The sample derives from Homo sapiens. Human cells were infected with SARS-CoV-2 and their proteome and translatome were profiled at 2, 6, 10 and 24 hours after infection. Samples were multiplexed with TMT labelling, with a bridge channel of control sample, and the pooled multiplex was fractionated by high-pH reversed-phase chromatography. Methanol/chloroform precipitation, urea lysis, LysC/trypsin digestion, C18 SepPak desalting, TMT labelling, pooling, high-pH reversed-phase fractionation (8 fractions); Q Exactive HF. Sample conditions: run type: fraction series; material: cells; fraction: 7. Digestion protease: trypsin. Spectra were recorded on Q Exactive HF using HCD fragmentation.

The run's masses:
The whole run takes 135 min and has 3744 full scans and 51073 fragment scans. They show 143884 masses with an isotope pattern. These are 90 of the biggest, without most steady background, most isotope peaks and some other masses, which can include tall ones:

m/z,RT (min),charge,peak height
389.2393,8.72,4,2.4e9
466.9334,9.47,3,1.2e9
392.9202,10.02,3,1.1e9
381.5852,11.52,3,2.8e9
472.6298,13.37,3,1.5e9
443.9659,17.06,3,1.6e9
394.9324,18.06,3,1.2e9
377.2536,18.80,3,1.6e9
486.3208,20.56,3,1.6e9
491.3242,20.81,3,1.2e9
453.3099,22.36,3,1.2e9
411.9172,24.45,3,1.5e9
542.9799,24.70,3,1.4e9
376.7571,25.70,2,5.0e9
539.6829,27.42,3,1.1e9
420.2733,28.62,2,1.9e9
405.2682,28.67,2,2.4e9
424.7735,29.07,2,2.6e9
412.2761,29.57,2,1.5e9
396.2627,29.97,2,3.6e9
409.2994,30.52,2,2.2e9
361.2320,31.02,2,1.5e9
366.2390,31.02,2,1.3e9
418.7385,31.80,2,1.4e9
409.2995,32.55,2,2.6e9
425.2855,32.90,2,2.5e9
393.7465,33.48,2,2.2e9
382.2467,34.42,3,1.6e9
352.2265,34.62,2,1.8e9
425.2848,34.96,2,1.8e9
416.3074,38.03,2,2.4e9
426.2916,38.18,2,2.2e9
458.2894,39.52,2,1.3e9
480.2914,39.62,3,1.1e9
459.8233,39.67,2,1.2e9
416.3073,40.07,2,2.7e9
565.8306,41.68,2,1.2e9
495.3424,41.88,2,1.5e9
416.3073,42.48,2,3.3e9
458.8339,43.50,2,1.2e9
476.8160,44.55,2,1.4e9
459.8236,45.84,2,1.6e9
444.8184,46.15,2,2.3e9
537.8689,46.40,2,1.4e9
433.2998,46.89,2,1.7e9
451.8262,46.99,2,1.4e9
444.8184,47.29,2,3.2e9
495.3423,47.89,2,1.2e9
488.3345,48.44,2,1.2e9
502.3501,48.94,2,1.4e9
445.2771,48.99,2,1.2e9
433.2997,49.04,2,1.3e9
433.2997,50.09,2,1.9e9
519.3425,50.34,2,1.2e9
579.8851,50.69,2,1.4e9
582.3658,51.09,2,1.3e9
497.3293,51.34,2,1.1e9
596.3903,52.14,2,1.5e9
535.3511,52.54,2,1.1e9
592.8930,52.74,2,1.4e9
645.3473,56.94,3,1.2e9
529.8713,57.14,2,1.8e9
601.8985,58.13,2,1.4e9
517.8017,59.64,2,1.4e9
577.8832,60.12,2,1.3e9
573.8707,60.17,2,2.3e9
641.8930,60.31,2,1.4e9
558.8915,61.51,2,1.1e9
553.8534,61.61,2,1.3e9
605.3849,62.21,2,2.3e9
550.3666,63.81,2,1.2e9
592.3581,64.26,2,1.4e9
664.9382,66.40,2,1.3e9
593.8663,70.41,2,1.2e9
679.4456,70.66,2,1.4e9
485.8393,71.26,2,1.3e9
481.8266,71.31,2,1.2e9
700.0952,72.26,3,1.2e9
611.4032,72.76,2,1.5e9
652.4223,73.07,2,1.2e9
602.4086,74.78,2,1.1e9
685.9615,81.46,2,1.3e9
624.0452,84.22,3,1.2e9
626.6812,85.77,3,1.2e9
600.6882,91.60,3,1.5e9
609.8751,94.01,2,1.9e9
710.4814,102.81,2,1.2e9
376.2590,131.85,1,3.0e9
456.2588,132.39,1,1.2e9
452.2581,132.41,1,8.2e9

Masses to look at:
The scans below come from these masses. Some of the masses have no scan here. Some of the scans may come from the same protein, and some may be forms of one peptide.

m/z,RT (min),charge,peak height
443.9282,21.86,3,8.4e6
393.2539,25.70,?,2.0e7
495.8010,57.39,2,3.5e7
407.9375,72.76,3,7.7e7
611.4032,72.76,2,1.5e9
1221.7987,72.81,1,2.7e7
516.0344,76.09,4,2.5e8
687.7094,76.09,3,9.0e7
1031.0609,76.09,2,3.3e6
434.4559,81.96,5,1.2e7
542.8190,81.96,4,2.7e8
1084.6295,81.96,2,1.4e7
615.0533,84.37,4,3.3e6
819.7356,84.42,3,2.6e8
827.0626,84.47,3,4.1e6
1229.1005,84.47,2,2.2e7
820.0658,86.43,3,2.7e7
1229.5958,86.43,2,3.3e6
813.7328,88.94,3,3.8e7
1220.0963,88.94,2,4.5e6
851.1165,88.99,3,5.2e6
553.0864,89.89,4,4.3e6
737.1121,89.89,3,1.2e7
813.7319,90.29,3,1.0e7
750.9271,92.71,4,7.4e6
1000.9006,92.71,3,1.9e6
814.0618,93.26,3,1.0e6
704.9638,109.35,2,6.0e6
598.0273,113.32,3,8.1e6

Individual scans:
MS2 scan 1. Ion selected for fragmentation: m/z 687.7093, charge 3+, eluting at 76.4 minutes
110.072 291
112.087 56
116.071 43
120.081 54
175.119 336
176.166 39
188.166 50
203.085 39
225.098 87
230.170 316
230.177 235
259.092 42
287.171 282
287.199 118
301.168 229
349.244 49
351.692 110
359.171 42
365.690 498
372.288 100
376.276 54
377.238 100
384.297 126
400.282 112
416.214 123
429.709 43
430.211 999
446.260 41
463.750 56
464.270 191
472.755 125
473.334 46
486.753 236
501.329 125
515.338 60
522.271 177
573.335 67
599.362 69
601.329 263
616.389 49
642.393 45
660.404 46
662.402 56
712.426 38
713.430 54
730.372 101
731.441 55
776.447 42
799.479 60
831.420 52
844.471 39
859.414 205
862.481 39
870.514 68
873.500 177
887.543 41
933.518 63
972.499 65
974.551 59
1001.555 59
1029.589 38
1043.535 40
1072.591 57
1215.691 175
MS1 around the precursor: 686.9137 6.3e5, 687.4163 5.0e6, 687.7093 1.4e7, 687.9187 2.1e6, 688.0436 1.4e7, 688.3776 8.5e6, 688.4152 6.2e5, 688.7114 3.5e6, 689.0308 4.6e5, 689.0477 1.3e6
Peak labels:
- 175.119: y1 +R
- 515.338: y4 +ALR
- 616.389: y5 +T
- 887.543: y8 +ATV
- 377.238: b1 +[+229.1629]-F
- 464.270: b2 +S
- 601.329: b3 +H
- 301.168: b3++
- 730.372: b4 +E
- 365.690: b4++
- 859.414: b5 +E
- 430.211: b5++
- 972.499: b6 +I
- 486.753: b6++
- 1043.535: b7 +A
- 522.271: b7++
- 599.362: y5-NH3
- 799.479: y7-NH3
- 870.514: y8-NH3
- 1001.555: y9-NH3
- 1072.591: y10-NH3
- 446.260: b2-H2O
- 349.244: a1
- 573.335: a3
- 831.420: a5
- 203.085: internal AM
- 225.098: internal SH
- 259.092: internal EE
- 110.072: imm(H)
- 112.087: imm(R-NH3)
- 120.081: imm(F)
- 230.170: cleaved tag
Putative IDs:
* [+229.1629]-FSHEEIAMATVTALRR (99%)

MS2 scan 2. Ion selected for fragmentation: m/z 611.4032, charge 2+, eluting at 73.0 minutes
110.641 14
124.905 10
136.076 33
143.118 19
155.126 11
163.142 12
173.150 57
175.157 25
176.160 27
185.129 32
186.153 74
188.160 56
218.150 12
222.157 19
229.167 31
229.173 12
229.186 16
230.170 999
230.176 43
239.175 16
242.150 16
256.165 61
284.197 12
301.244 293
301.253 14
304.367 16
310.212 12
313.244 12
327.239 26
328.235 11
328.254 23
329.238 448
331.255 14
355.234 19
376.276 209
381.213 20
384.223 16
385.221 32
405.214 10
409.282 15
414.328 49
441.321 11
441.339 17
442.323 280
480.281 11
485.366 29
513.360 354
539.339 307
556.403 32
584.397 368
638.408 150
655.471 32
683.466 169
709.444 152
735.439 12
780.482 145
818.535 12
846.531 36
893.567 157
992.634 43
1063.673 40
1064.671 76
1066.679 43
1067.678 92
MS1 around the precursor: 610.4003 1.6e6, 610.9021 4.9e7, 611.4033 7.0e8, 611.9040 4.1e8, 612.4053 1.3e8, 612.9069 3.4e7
Peak labels:
- 376.276: y1 +K[+229.1629]
- 539.339: y2 +Y
- 638.408: y3 +V
- 709.444: y4 +A
- 780.482: y5 +A
- 893.567: y6 +L
- 329.238: b1 +[+229.1629]-V
- 442.323: b2 +L
- 513.360: b3 +A
- 584.397: b4 +A
- 683.466: b5 +V
- 846.531: b6 +Y
- 301.244: a1
- 414.328: a2
- 485.366: a3
- 556.403: a4
- 655.471: a5
- 818.535: a6
- 185.129: internal LA
- 242.150: internal AAV
- 256.165: internal LAA
- 355.234: internal LAAV
- 405.214: internal AAVY
- 136.076: imm(Y)
- 230.170: cleaved tag
Putative IDs:
* [+229.1629]-VLAAVYK[+229.1629] (99%)

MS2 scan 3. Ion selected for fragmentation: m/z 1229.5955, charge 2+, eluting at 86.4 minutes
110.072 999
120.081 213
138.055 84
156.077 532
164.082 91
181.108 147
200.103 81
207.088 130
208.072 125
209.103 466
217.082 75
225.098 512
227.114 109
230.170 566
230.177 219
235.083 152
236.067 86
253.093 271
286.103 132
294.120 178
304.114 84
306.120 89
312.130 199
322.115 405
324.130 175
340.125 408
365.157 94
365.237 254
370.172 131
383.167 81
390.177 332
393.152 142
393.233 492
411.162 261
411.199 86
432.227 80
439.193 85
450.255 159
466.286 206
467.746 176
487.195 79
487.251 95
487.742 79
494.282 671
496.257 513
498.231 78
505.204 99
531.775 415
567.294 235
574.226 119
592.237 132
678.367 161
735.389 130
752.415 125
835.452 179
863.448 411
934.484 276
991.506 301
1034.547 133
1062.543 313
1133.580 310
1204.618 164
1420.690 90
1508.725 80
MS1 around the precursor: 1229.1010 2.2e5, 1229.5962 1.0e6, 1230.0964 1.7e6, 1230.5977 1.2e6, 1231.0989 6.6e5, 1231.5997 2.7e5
Peak labels:
- 390.177: y3 +HAY
- 505.204: y4 +N[+0.9840]
- 592.237: y5 +S
- 393.233: b1 +[+229.1629]-Y
- 494.282: b2 +T
- 678.367: b4 +PS
- 735.389: b5 +G
- 863.448: b6 +Q
- 934.484: b7 +A
- 991.506: b8 +G
- 1062.543: b9 +A
- 1133.580: b10 +A
- 1204.618: b11 +A
- 1420.690: b13 +SE
- 487.195: y4-H2O
- 574.226: y5-H2O
- 365.237: a1
- 466.286: a2
- 835.452: a6
- 1034.547: a9
- 200.103: internal AGA
- 286.103: internal SES-H2O
- 304.114: internal SES
- 322.115: internal SN[+0.9840]H-H2O
- 324.130: internal N[+0.9840]HA
- 340.125: internal SN[+0.9840]H
- 370.172: internal PSGQ
- 411.162: internal SN[+0.9840]HA
- 439.193: internal VSN[+0.9840]H
- 498.231: internal PSGQAG
- 110.072: imm(H)
- 120.081: imm(F)
- 230.170: cleaved tag
Putative IDs:
* [+229.1629]-YTPSGQAGAAASESLFVSN[+0.9840]HAY (98%)

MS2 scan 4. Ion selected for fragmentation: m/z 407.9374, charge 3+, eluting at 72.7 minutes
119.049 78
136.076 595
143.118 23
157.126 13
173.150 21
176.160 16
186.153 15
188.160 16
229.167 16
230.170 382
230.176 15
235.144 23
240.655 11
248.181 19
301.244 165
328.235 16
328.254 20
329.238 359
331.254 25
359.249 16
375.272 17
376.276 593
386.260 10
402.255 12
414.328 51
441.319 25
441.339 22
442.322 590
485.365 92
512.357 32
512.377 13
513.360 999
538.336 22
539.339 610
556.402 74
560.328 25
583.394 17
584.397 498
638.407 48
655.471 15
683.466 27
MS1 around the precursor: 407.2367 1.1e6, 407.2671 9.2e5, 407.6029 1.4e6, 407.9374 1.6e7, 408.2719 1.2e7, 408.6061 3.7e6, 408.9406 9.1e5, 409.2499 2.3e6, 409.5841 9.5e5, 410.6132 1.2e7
The same neutral mass as scan 2, in a different charge state and at about the same time. Shared peaks include that scan's b1, b2, b3, b4, b5, y1, y2 and y3.
Peak labels:
- 376.276: y1 +K[+229.1629]
- 539.339: y2 +Y
- 638.407: y3 +V
- 329.238: b1 +[+229.1629]-V
- 442.322: b2 +L
- 513.360: b3 +A
- 584.397: b4 +A
- 683.466: b5 +V
- 359.249: y1-NH3
- 301.244: a1
- 414.328: a2
- 485.365: a3
- 556.402: a4
- 655.471: a5
- 136.076: imm(Y)
- 230.170: cleaved tag
Putative IDs:
* [+229.1629]-VLAAVYK[+229.1629] (99%)

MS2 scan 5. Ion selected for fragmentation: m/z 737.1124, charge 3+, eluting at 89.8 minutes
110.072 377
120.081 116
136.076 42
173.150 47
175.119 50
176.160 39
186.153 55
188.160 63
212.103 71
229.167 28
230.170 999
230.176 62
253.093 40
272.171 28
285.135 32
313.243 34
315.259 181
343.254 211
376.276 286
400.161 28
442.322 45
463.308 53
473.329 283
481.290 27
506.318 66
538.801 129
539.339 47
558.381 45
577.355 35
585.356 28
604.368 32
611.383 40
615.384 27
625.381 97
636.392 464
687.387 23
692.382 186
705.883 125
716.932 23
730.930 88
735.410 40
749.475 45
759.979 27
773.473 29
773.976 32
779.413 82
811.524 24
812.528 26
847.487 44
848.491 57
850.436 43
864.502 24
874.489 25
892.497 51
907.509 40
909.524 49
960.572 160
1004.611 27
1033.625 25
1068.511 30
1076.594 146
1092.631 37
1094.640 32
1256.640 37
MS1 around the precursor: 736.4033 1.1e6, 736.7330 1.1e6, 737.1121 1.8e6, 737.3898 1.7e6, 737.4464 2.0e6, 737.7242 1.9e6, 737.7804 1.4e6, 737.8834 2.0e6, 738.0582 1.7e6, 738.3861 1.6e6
Peak labels:
- 376.276: y1 +K[+229.1629]
- 539.339: y2 +Y
- 636.392: y3 +P
- 749.475: y4 +I
- 960.572: y6 +PN
- 343.254: b1 +[+229.1629]-I
- 506.318: b2 +Y
- 577.355: b3 +A
- 692.382: b4 +D
- 779.413: b5 +S
- 892.497: b6 +L
- 625.381: b7++ +K[+229.1629]
- 730.930: b9++ +PN
- 874.489: b6-H2O
- 315.259: a1
- 864.502: a6
- 558.381: internal SLK[+229.1629]
- 136.076: imm(Y)
- 230.170: cleaved tag
Putative IDs:
* [+229.1629]-IYADSLK[+229.1629]PNIPYK[+229.1629] (99%)

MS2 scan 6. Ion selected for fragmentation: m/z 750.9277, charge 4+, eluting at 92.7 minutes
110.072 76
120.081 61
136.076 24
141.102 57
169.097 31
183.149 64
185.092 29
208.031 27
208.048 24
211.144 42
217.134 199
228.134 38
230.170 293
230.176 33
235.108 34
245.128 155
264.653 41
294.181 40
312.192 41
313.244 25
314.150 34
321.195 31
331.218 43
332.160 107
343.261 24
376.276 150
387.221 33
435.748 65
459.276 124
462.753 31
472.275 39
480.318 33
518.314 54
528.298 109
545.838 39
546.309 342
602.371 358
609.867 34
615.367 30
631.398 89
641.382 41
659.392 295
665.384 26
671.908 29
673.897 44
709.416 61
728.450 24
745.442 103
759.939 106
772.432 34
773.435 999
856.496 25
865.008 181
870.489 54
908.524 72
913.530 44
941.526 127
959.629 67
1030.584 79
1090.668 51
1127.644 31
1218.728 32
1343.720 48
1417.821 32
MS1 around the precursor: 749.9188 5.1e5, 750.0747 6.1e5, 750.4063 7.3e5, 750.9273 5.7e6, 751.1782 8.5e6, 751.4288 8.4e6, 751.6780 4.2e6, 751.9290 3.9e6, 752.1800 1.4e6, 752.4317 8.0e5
Peak labels:
- 376.276: y1 +K[+229.1629]
- 602.371: y3 +PE
- 959.629: y4 +K[+229.1629]
- 480.318: y4++
- 1090.668: y5 +M
- 545.838: y5++
- 1218.728: y6 +Q
- 609.867: y6++
- 673.897: y7++ +Q
- 1417.821: y8 +A
- 709.416: y8++
- 759.939: y9++ +T
- 865.008: y11++ +PL
- 908.524: y12++ +S
- 1030.584: y14++ +PF
- 331.218: b1 +[+229.1629]-T
- 459.276: b2 +Q
- 546.309: b3 +S
- 659.392: b4 +L
- 773.435: b5 +N
- 870.489: b6 +P
- 941.526: b7 +A
- 665.384: y7-NH3++
- 856.496: y11-NH3++
- 528.298: b3-H2O
- 641.382: b4-H2O
- 518.314: a3
- 631.398: a4
- 745.442: a5
- 913.530: a7
- 141.102: internal PA-CO
- 169.097: internal PA
- 183.149: internal PL-CO
- 185.092: internal SP
- 211.144: internal PL
- 217.134: internal PF-CO
- 228.134: internal LN
- 235.108: internal FS
- 245.128: internal PF
- 294.181: internal PLT-H2O
- 312.192: internal PLT
- 314.150: internal PFS-H2O
- 332.160: internal PFS
- 120.081: imm(F)
- 230.170: cleaved tag
Putative IDs:
* [+229.1629]-TQSLNPAPFSPLTAQQMK[+229.1629]PEK[+229.1629] (99%)

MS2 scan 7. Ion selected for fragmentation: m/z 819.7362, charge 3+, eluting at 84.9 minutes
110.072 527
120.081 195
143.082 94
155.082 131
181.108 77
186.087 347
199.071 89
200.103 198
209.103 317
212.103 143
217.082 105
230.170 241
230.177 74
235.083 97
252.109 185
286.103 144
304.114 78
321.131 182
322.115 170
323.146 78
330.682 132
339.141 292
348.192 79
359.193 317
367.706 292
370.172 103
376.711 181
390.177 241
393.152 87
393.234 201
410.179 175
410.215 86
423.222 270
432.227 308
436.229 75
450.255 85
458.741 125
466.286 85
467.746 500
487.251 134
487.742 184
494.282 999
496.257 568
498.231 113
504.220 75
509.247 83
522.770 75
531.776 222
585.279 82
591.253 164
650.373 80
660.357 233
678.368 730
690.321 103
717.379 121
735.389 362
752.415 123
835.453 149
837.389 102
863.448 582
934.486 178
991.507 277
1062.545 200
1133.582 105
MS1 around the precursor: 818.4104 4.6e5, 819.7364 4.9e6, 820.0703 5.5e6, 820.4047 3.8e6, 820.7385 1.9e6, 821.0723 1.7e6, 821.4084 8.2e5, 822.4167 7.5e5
Against scan 3, this peptide measures about 0.99 Da lighter. Recurring here: scan 3's b4, b5, b6, b7, b8, b9, b10 and y3. Moved by the same mass: scan 3's y4 to 504.220, y5 to 591.253.
Peak labels:
- 390.177: y3 +HAY
- 504.220: y4 +N
- 591.253: y5 +S
- 690.321: y6 +V
- 837.389: y7 +F
- 393.234: b1 +[+229.1629]-Y
- 494.282: b2 +T
- 678.368: b4 +PS
- 735.389: b5 +G
- 863.448: b6 +Q
- 934.486: b7 +A
- 991.507: b8 +G
- 1062.545: b9 +A
- 1133.582: b10 +A
- 660.357: b4-H2O
- 717.379: b5-H2O
- 466.286: a2
- 650.373: a4
- 835.453: a6
- 143.082: internal AA
- 181.108: internal HA-CO
- 186.087: internal GQ
- 199.071: internal SE-H2O
- 200.103: internal QA
- 209.103: internal HA
- 217.082: internal SE
- 252.109: internal NH
- 286.103: internal SES-H2O
- 304.114: internal SES
- 321.131: internal SNH-H2O
- 323.146: internal NHA
- 339.141: internal SNH
- 348.192: internal SLF
- 370.172: internal PSGQ
- 410.179: internal SNHA
- 498.231: internal PSGQAG
- 110.072: imm(H)
- 120.081: imm(F)
- 230.170: cleaved tag
Putative IDs:
* [+229.1629]-YTPSGQAGAAASESLFVSNHAY (99%)

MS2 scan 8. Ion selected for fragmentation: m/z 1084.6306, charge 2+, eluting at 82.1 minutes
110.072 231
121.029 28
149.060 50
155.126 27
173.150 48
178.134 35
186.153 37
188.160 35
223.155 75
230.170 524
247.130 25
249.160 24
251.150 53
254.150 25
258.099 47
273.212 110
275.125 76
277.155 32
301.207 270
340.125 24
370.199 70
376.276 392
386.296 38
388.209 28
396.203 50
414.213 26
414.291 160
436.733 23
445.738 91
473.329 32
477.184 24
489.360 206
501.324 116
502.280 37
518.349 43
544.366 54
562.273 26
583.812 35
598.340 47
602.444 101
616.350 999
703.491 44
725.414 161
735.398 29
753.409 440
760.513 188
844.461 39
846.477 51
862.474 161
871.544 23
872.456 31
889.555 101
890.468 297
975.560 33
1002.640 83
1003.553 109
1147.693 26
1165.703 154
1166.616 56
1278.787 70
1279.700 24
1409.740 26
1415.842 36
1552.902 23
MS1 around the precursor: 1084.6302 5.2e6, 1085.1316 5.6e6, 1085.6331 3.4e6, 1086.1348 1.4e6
Peak labels:
- 376.276: y1 +K[+229.1629]
- 489.360: y2 +L
- 602.444: y3 +L
- 703.491: y4 +T
- 760.513: y5 +G
- 889.555: y6 +E
- 1002.640: y7 +L
- 1165.703: y8 +Y
- 1278.787: y9 +I
- 1415.842: y10 +H
- 1552.902: y11 +H
- 301.207: b1 +[+229.1629]-A
- 414.291: b2 +L
- 501.324: b3 +S
- 616.350: b4 +D
- 753.409: b5 +H
- 890.468: b6 +H
- 1003.553: b7 +I
- 502.280: b7++
- 1166.616: b8 +Y
- 583.812: b8++
- 1279.700: b9 +L
- 871.544: y6-H2O
- 1147.693: y8-H2O
- 598.340: b4-H2O
- 735.398: b5-H2O
- 872.456: b6-H2O
- 273.212: a1
- 386.296: a2
- 473.329: a3
- 725.414: a5
- 862.474: a6
- 975.560: a7
- 223.155: internal HI-CO
- 247.130: internal HH-CO
- 249.160: internal IY-CO
- 251.150: internal HI
- 275.125: internal HH
- 277.155: internal IY
- 340.125: internal SDH
- 388.209: internal HHI
- 414.213: internal HIY
- 477.184: internal SDHH
- 110.072: imm(H)
- 230.170: cleaved tag
Putative IDs:
* [+229.1629]-ALSDHHIYLEGTLLK[+229.1629] (99%)

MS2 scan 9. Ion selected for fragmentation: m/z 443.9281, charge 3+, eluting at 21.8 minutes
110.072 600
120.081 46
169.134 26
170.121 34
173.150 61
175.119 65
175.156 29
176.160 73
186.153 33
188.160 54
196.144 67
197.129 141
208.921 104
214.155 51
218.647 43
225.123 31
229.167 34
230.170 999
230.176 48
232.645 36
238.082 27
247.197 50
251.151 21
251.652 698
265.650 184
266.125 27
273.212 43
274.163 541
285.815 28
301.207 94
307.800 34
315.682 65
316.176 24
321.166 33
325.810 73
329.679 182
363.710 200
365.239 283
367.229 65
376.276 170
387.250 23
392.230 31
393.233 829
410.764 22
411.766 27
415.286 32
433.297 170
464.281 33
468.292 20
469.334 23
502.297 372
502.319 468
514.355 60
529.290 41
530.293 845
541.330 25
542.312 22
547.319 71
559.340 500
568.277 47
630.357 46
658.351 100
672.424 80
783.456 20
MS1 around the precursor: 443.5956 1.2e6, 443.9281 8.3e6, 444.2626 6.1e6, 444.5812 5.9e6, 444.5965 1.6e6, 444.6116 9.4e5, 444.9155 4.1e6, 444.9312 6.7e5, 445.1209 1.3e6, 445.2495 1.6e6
Peak labels:
- 376.276: y1 +K[+229.1629]
- 433.297: y2 +G
- 502.319: y3 +S[-18.0106]
- 559.340: y4 +G
- 672.424: y5 +I
- 393.233: b1 +[+229.1629]-Y
- 530.293: b2 +H
- 265.650: b2++
- 658.351: b3 +Q
- 329.679: b3++
- 415.286: y2-H2O
- 541.330: y4-H2O
- 542.312: y4-NH3
- 783.456: y6-NH3
- 392.230: y6-NH3++
- 321.166: b3-NH3++
- 365.239: a1
- 502.297: a2
- 630.357: a3
- 266.125: internal HQ
- 110.072: imm(H)
- 230.170: cleaved tag
Putative IDs:
* [+229.1629]-YHQIGS[-18.0106]GK[+229.1629] (90%)

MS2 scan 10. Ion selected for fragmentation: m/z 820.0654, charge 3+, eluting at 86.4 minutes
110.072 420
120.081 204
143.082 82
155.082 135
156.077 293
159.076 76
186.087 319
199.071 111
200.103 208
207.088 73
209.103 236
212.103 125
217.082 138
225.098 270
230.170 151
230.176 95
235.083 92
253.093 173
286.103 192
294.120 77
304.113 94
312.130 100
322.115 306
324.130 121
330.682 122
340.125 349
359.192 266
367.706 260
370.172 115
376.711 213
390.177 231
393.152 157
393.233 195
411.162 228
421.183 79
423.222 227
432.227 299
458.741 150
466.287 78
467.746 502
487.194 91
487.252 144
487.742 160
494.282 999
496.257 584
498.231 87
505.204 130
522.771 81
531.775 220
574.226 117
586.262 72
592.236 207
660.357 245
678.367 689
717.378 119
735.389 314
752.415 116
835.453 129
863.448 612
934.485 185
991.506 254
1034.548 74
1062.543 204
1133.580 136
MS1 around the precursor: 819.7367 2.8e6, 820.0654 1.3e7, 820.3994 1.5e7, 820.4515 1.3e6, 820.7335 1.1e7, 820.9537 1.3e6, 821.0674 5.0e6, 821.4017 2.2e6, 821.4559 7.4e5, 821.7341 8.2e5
The same neutral mass as scan 3, in a different charge state and at about the same time. Recurring here: that scan's b6, b7, b8, b9, b10, y3, y4 and y5.
Peak labels:
- 390.177: y3 +HAY
- 505.204: y4 +N[+0.9840]
- 592.236: y5 +S
- 393.233: b1 +[+229.1629]-Y
- 494.282: b2 +T
- 678.367: b4 +PS
- 735.389: b5 +G
- 863.448: b6 +Q
- 934.485: b7 +A
- 991.506: b8 +G
- 1062.543: b9 +A
- 1133.580: b10 +A
- 487.194: y4-H2O
- 574.226: y5-H2O
- 660.357: b4-H2O
- 717.378: b5-H2O
- 466.287: a2
- 835.453: a6
- 1034.548: a9
- 200.103: internal AGA
- 286.103: internal SES-H2O
- 304.113: internal SES
- 322.115: internal SN[+0.9840]H-H2O
- 324.130: internal N[+0.9840]HA
- 340.125: internal SN[+0.9840]H
- 370.172: internal PSGQ
- 411.162: internal SN[+0.9840]HA
- 498.231: internal PSGQAG
- 110.072: imm(H)
- 120.081: imm(F)
- 230.170: cleaved tag
Putative IDs:
* [+229.1629]-YTPSGQAGAAASESLFVSN[+0.9840]HAY (99%)

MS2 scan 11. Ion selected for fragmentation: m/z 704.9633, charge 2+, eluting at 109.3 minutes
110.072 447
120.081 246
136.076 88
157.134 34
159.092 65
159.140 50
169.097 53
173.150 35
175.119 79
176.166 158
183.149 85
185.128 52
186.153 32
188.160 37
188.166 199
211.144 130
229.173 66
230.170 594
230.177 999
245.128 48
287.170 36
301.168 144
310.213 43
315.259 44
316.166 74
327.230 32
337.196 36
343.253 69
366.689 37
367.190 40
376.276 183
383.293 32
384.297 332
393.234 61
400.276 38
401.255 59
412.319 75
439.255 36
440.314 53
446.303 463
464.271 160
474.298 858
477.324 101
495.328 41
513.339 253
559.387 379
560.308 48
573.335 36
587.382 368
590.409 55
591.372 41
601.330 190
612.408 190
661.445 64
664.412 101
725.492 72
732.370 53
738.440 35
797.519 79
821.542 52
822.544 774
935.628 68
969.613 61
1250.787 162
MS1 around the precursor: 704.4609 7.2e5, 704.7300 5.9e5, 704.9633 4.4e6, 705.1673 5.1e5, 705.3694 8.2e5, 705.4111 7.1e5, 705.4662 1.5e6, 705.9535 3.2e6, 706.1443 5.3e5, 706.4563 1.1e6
Peak labels: -
Putative IDs: no reliable match

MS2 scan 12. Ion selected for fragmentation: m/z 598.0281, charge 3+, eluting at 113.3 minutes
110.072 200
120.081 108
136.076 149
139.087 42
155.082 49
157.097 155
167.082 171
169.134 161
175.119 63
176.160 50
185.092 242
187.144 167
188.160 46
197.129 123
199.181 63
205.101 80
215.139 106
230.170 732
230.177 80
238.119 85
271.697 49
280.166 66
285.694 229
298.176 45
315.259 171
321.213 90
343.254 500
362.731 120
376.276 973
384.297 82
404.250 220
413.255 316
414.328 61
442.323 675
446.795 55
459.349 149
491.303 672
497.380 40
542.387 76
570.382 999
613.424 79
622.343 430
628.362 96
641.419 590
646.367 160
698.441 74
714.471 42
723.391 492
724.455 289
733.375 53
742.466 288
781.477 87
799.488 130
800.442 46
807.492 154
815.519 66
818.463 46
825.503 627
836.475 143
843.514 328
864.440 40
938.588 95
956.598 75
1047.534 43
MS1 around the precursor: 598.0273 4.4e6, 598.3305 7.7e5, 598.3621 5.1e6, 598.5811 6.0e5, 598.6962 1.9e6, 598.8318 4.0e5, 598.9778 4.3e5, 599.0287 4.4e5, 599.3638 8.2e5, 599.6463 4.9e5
Peak labels:
- 376.276: y1 +K[+229.1629]
- 491.303: y2 +D
- 622.343: y3 +M
- 723.391: y4 +T
- 836.475: y5 +L
- 343.254: b1 +[+229.1629]-I
- 442.323: b2 +V
- 570.382: b3 +Q
- 641.419: b4 +A
- 742.466: b5 +T
- 843.514: b6 +T
- 956.598: b7 +L
- 818.463: y5-H2O
- 724.455: b5-H2O
- 825.503: b6-H2O
- 938.588: b7-H2O
- 315.259: a1
- 414.328: a2
- 542.387: a3
- 613.424: a4
- 714.471: a5
- 815.519: a6
- 187.144: internal TL-CO
- 197.129: internal TL-H2O
- 215.139: internal TL
- 230.170: cleaved tag
Putative IDs:
* [+229.1629]-IVQATTLLTMDK[+229.1629] (99%)

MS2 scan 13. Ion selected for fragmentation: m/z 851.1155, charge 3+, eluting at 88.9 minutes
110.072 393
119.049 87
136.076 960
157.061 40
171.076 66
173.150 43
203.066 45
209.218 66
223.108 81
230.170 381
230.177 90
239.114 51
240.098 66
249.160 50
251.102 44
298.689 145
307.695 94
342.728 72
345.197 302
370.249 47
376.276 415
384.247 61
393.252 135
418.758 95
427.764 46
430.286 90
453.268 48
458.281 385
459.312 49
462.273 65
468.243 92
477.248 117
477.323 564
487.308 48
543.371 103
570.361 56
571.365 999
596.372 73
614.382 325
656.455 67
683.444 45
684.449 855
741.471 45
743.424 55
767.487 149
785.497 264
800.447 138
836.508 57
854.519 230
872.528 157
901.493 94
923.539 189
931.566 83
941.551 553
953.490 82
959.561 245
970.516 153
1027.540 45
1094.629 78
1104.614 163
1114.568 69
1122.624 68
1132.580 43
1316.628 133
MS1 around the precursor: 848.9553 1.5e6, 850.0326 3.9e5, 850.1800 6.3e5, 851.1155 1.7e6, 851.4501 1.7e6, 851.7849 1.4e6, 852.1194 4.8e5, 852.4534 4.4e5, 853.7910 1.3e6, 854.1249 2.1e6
Peak labels: -
Putative IDs: not identified

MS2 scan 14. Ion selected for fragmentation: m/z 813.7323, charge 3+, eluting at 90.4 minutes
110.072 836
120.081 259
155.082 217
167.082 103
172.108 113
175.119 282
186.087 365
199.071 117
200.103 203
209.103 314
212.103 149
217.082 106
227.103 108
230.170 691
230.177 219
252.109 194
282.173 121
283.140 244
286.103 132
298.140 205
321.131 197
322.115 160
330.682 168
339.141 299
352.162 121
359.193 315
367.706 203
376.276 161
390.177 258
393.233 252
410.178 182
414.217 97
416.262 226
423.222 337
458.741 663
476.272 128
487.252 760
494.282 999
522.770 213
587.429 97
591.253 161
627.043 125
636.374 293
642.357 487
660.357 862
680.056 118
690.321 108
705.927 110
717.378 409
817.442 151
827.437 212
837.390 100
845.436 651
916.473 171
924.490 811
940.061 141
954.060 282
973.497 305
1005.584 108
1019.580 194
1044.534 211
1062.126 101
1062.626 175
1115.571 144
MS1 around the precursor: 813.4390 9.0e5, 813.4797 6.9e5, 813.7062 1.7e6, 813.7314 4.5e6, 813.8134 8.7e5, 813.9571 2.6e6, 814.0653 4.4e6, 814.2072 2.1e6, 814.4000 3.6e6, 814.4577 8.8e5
Compared with scan 7, the neutral mass is about 18.01 Da lighter. The peaks in common include that scan's b1, b2, y3, y5, y6 and y7. Moved by the same mass: scan 7's b4 to 660.357, b5 to 717.378, b6 to 845.436, b7 to 916.473, b8 to 973.497.
Peak labels:
- 390.177: y3 +HAY
- 591.253: y5 +SN
- 690.321: y6 +V
- 837.390: y7 +F
- 393.233: b1 +[+229.1629]-Y
- 494.282: b2 +T
- 660.357: b4 +PS[-18.0106]
- 717.378: b5 +G
- 845.436: b6 +Q
- 916.473: b7 +A
- 973.497: b8 +G
- 1044.534: b9 +A
- 1115.571: b10 +A
- 476.272: b2-H2O
- 817.442: a6
- 200.103: internal AGA
- 321.131: internal SNH-H2O
- 339.141: internal SNH
- 352.162: internal PS[-18.0106]GQ
- 410.178: internal SNHA
- 110.072: imm(H)
- 120.081: imm(F)
- 230.170: cleaved tag
Putative IDs:
* [+229.1629]-YTPS[-18.0106]GQAGAAASESLFVSNHAY (85%)

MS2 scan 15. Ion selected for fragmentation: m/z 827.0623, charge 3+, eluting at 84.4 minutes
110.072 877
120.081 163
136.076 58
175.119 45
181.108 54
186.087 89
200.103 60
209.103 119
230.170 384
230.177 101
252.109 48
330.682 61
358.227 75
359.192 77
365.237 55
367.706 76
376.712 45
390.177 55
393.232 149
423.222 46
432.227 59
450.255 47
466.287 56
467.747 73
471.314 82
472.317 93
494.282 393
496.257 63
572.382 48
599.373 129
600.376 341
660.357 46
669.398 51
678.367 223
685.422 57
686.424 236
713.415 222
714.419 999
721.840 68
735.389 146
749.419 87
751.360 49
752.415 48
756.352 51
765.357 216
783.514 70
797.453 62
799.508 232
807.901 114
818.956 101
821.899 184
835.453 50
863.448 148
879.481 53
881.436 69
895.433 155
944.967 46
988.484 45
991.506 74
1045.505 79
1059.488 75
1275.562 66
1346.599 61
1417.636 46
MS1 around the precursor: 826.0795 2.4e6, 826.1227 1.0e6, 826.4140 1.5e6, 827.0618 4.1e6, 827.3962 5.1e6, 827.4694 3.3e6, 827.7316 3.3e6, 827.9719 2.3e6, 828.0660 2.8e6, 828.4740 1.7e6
Peak labels:
- 390.177: y3 +HAY
- 1275.562: y11
- 1346.599: y12 +A
- 1417.636: y13 +A
- 393.232: b1 +[+229.1629]-Y
- 494.282: b2 +T
- 678.367: b4 +PS
- 735.389: b5 +G
- 863.448: b6 +Q
- 991.506: b8 +AG
- 660.357: b4-H2O
- 365.237: a1
- 466.287: a2
- 835.453: a6
- 200.103: internal AGA
- 110.072: imm(H)
- 120.081: imm(F)
- 136.076: imm(Y)
- 230.170: cleaved tag
Putative IDs:
* [+229.1629]-YTPSGQAGAAASESLFVSNHAY and a sodium ion in place of a proton (+21.982 Da), position not fixed by the fragments (40%)

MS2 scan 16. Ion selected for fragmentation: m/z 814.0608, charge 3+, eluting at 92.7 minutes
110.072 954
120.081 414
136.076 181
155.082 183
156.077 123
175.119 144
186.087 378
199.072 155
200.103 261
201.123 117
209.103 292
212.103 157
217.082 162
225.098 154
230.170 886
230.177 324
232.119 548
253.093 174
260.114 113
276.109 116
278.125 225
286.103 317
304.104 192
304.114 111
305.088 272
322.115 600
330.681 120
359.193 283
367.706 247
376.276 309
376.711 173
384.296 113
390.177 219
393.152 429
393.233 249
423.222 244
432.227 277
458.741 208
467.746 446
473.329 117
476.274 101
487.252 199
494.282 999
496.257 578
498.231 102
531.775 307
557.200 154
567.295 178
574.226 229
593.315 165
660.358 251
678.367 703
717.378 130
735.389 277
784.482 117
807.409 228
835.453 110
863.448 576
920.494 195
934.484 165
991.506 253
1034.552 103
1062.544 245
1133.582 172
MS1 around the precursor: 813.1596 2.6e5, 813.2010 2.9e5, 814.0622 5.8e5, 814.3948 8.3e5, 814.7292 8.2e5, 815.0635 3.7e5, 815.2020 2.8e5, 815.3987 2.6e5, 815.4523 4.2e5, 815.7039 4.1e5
Relative to scan 7, the neutral mass is about 17.03 Da lighter. Recurring here: that scan's b4, b5, b6, b7, b8, b9, b10 and y3. Shifted by that mass: that scan's y5 to 574.226.
Peak labels:
- 390.177: y3 +HAY
- 574.226: y5 +SN[-17.0265]
- 393.233: b1 +[+229.1629]-Y
- 494.282: b2 +T
- 678.367: b4 +PS
- 735.389: b5 +G
- 863.448: b6 +Q
- 934.484: b7 +A
- 991.506: b8 +G
- 1062.544: b9 +A
- 1133.582: b10 +A
- 557.200: y5-NH3
- 476.274: b2-H2O
- 660.358: b4-H2O
- 717.378: b5-H2O
- 835.453: a6
- 1034.552: a9
- 200.103: internal AGA
- 286.103: internal SES-H2O
- 304.104: internal SN[-17.0265]H-H2O
- 304.114: internal SES
- 322.115: internal SN[-17.0265]H
- 393.152: internal SN[-17.0265]HA
- 498.231: internal PSGQAG
- 110.072: imm(H)
- 120.081: imm(F)
- 136.076: imm(Y)
- 230.170: cleaved tag
Putative IDs:
* [+229.1629]-YTPSGQAGAAASESLFVSN[-17.0265]HAY (70%)

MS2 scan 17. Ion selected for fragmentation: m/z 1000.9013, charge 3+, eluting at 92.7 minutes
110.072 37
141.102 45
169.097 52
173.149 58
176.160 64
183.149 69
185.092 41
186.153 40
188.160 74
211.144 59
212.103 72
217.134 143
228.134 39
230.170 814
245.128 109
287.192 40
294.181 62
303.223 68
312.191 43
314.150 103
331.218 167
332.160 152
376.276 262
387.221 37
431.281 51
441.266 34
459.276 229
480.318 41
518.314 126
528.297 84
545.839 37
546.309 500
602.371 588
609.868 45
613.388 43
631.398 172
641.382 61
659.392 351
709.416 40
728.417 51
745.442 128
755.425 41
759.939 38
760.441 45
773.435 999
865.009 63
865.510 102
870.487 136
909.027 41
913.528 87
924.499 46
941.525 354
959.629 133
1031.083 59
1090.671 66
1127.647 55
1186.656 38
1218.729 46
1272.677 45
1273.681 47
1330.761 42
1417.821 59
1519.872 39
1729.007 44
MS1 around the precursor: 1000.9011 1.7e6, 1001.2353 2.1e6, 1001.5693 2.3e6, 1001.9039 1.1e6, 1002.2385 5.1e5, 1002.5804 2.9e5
The same neutral mass as scan 6, in a different charge state and at about the same time. Recurring here: that scan's y5, y5++, y6, y6++, y8, y8++, y9++ and y11++.
Peak labels:
- 376.276: y1 +K[+229.1629]
- 602.371: y3 +PE
- 959.629: y4 +K[+229.1629]
- 480.318: y4++
- 1090.671: y5 +M
- 545.839: y5++
- 1218.729: y6 +Q
- 609.868: y6++
- 1417.821: y8 +AQ
- 709.416: y8++
- 759.939: y9++ +T
- 1729.007: y11 +PL
- 865.009: y11++
- 331.218: b1 +[+229.1629]-T
- 459.276: b2 +Q
- 546.309: b3 +S
- 659.392: b4 +L
- 773.435: b5 +N
- 870.487: b6 +P
- 941.525: b7 +A
- 1272.677: b10 +PFS
- 441.266: b2-H2O
- 528.297: b3-H2O
- 641.382: b4-H2O
- 755.425: b5-H2O
- 924.499: b7-NH3
- 303.223: a1
- 431.281: a2
- 518.314: a3
- 631.398: a4
- 745.442: a5
- 913.528: a7
- 141.102: internal PA-CO
- 169.097: internal PA
- 183.149: internal PL-CO
- 185.092: internal SP
- 211.144: internal PL
- 212.103: internal NP
- 217.134: internal PF-CO
- 228.134: internal LN
- 245.128: internal PF
- 294.181: internal PLT-H2O
- 312.191: internal PLT
- 314.150: internal PFS-H2O
- 332.160: internal PFS
- 230.170: cleaved tag
- 760.441: y9++ M+1
- 865.510: y11++ M+1
- 1273.681: b10 M+1
Putative IDs:
* [+229.1629]-TQSLNPAPFSPLTAQQMK[+229.1629]PEK[+229.1629] (99%)

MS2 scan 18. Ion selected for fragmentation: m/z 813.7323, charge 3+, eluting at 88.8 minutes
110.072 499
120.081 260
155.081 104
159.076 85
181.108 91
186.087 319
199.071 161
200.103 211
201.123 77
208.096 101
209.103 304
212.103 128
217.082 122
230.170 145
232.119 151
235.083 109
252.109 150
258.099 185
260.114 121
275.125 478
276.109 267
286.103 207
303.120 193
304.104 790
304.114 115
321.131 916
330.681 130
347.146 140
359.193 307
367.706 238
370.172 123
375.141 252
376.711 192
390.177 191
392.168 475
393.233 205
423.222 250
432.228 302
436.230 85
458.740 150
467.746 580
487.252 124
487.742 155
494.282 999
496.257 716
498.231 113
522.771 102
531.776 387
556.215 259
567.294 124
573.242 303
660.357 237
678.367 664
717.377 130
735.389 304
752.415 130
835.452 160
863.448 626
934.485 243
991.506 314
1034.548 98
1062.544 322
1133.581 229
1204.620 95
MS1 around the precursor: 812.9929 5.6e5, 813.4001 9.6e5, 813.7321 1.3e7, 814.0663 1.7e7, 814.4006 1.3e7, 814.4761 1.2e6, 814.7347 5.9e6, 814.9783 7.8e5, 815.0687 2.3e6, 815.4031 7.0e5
The same precursor as scan 14, but 2 min earlier. A modification may sit on another residue here, which would move the fragments between the two sites. Recurring here: scan 14's b1, b2 and y3.
Peak labels:
- 390.177: y3 +HAY
- 573.242: y5 +S[-18.0106]N
- 393.233: b1 +[+229.1629]-Y
- 494.282: b2 +T
- 678.367: b4 +PS
- 735.389: b5 +G
- 863.448: b6 +Q
- 934.485: b7 +A
- 991.506: b8 +G
- 1062.544: b9 +A
- 1133.581: b10 +A
- 1204.620: b11 +A
- 556.215: y5-NH3
- 660.357: b4-H2O
- 717.377: b5-H2O
- 835.452: a6
- 1034.548: a9
- 200.103: internal AGA
- 286.103: internal SES-H2O
- 303.120: internal S[-18.0106]NH-H2O
- 304.114: internal SES
- 321.131: internal S[-18.0106]NH
- 370.172: internal PSGQ
- 392.168: internal S[-18.0106]NHA
- 498.231: internal PSGQAG
- 110.072: imm(H)
- 120.081: imm(F)
- 230.170: cleaved tag
Putative IDs:
* [+229.1629]-YTPSGQAGAAASESLFVS[-18.0106]NHAY (85%)

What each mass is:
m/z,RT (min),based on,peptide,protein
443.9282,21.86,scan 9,[+229.1629]-YHQIGS[-18.0106]GK[+229.1629],HNRNPDL
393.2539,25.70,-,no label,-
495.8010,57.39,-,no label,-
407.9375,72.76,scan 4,[+229.1629]-VLAAVYK[+229.1629],ALDOA (or a close relative)
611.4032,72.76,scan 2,[+229.1629]-VLAAVYK[+229.1629],ALDOA (or a close relative)
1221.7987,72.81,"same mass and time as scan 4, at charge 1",[+229.1629]-VLAAVYK[+229.1629],ALDOA (or a close relative)
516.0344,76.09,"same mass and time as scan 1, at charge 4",[+229.1629]-FSHEEIAMATVTALRR,ALDOA
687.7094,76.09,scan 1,[+229.1629]-FSHEEIAMATVTALRR,ALDOA
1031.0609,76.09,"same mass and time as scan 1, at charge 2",[+229.1629]-FSHEEIAMATVTALRR,ALDOA
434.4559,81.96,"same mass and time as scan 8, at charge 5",[+229.1629]-ALSDHHIYLEGTLLK[+229.1629],ALDOA
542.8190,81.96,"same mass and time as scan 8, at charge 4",[+229.1629]-ALSDHHIYLEGTLLK[+229.1629],ALDOA
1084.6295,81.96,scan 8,[+229.1629]-ALSDHHIYLEGTLLK[+229.1629],ALDOA
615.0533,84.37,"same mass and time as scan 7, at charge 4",[+229.1629]-YTPSGQAGAAASESLFVSNHAY,ALDOA
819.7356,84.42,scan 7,[+229.1629]-YTPSGQAGAAASESLFVSNHAY,ALDOA
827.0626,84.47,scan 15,"[+229.1629]-YTPSGQAGAAASESLFVSNHAY, carrying a sodium ion in place of a proton (+21.982 Da) at an undetermined site (only a guess)","ALDOA, if the peptide is right"
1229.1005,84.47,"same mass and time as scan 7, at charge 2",[+229.1629]-YTPSGQAGAAASESLFVSNHAY,ALDOA
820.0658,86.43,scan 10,[+229.1629]-YTPSGQAGAAASESLFVSN[+0.9840]HAY,ALDOA
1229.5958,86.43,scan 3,[+229.1629]-YTPSGQAGAAASESLFVSN[+0.9840]HAY,ALDOA
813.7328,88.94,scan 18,[+229.1629]-YTPSGQAGAAASESLFVS[-18.0106]NHAY,ALDOA
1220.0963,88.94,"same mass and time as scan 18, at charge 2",[+229.1629]-YTPSGQAGAAASESLFVS[-18.0106]NHAY,ALDOA
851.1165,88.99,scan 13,no label,-
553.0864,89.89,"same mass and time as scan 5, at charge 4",[+229.1629]-IYADSLK[+229.1629]PNIPYK[+229.1629],AFDN
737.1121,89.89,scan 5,[+229.1629]-IYADSLK[+229.1629]PNIPYK[+229.1629],AFDN
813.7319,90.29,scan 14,[+229.1629]-YTPS[-18.0106]GQAGAAASESLFVSNHAY,ALDOA
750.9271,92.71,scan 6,[+229.1629]-TQSLNPAPFSPLTAQQMK[+229.1629]PEK[+229.1629],AFDN
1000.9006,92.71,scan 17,[+229.1629]-TQSLNPAPFSPLTAQQMK[+229.1629]PEK[+229.1629],AFDN
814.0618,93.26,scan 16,[+229.1629]-YTPSGQAGAAASESLFVSN[-17.0265]HAY (uncertain),"ALDOA, if the peptide is right"
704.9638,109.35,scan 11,no label,-
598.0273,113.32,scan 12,[+229.1629]-IVQATTLLTMDK[+229.1629],AFDN

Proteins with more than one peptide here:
- Scans 1, 2, 3, 4, 7, 8, 10, 14 and 18: 4 peptides of Fructose-bisphosphate aldolase A (ALDOA, P04075). These scans cover residues 209-230, 244-259 and 343-364 of its 364 residues. 1 of the peptides could also come from a close relative. Scans 15 and 16 may belong here too.
- Scans 5, 6, 12 and 17: 3 peptides of Afadin (AFDN, P55196). These scans cover residues 252-264, 846-857 and 1446-1466 of its 1824 residues.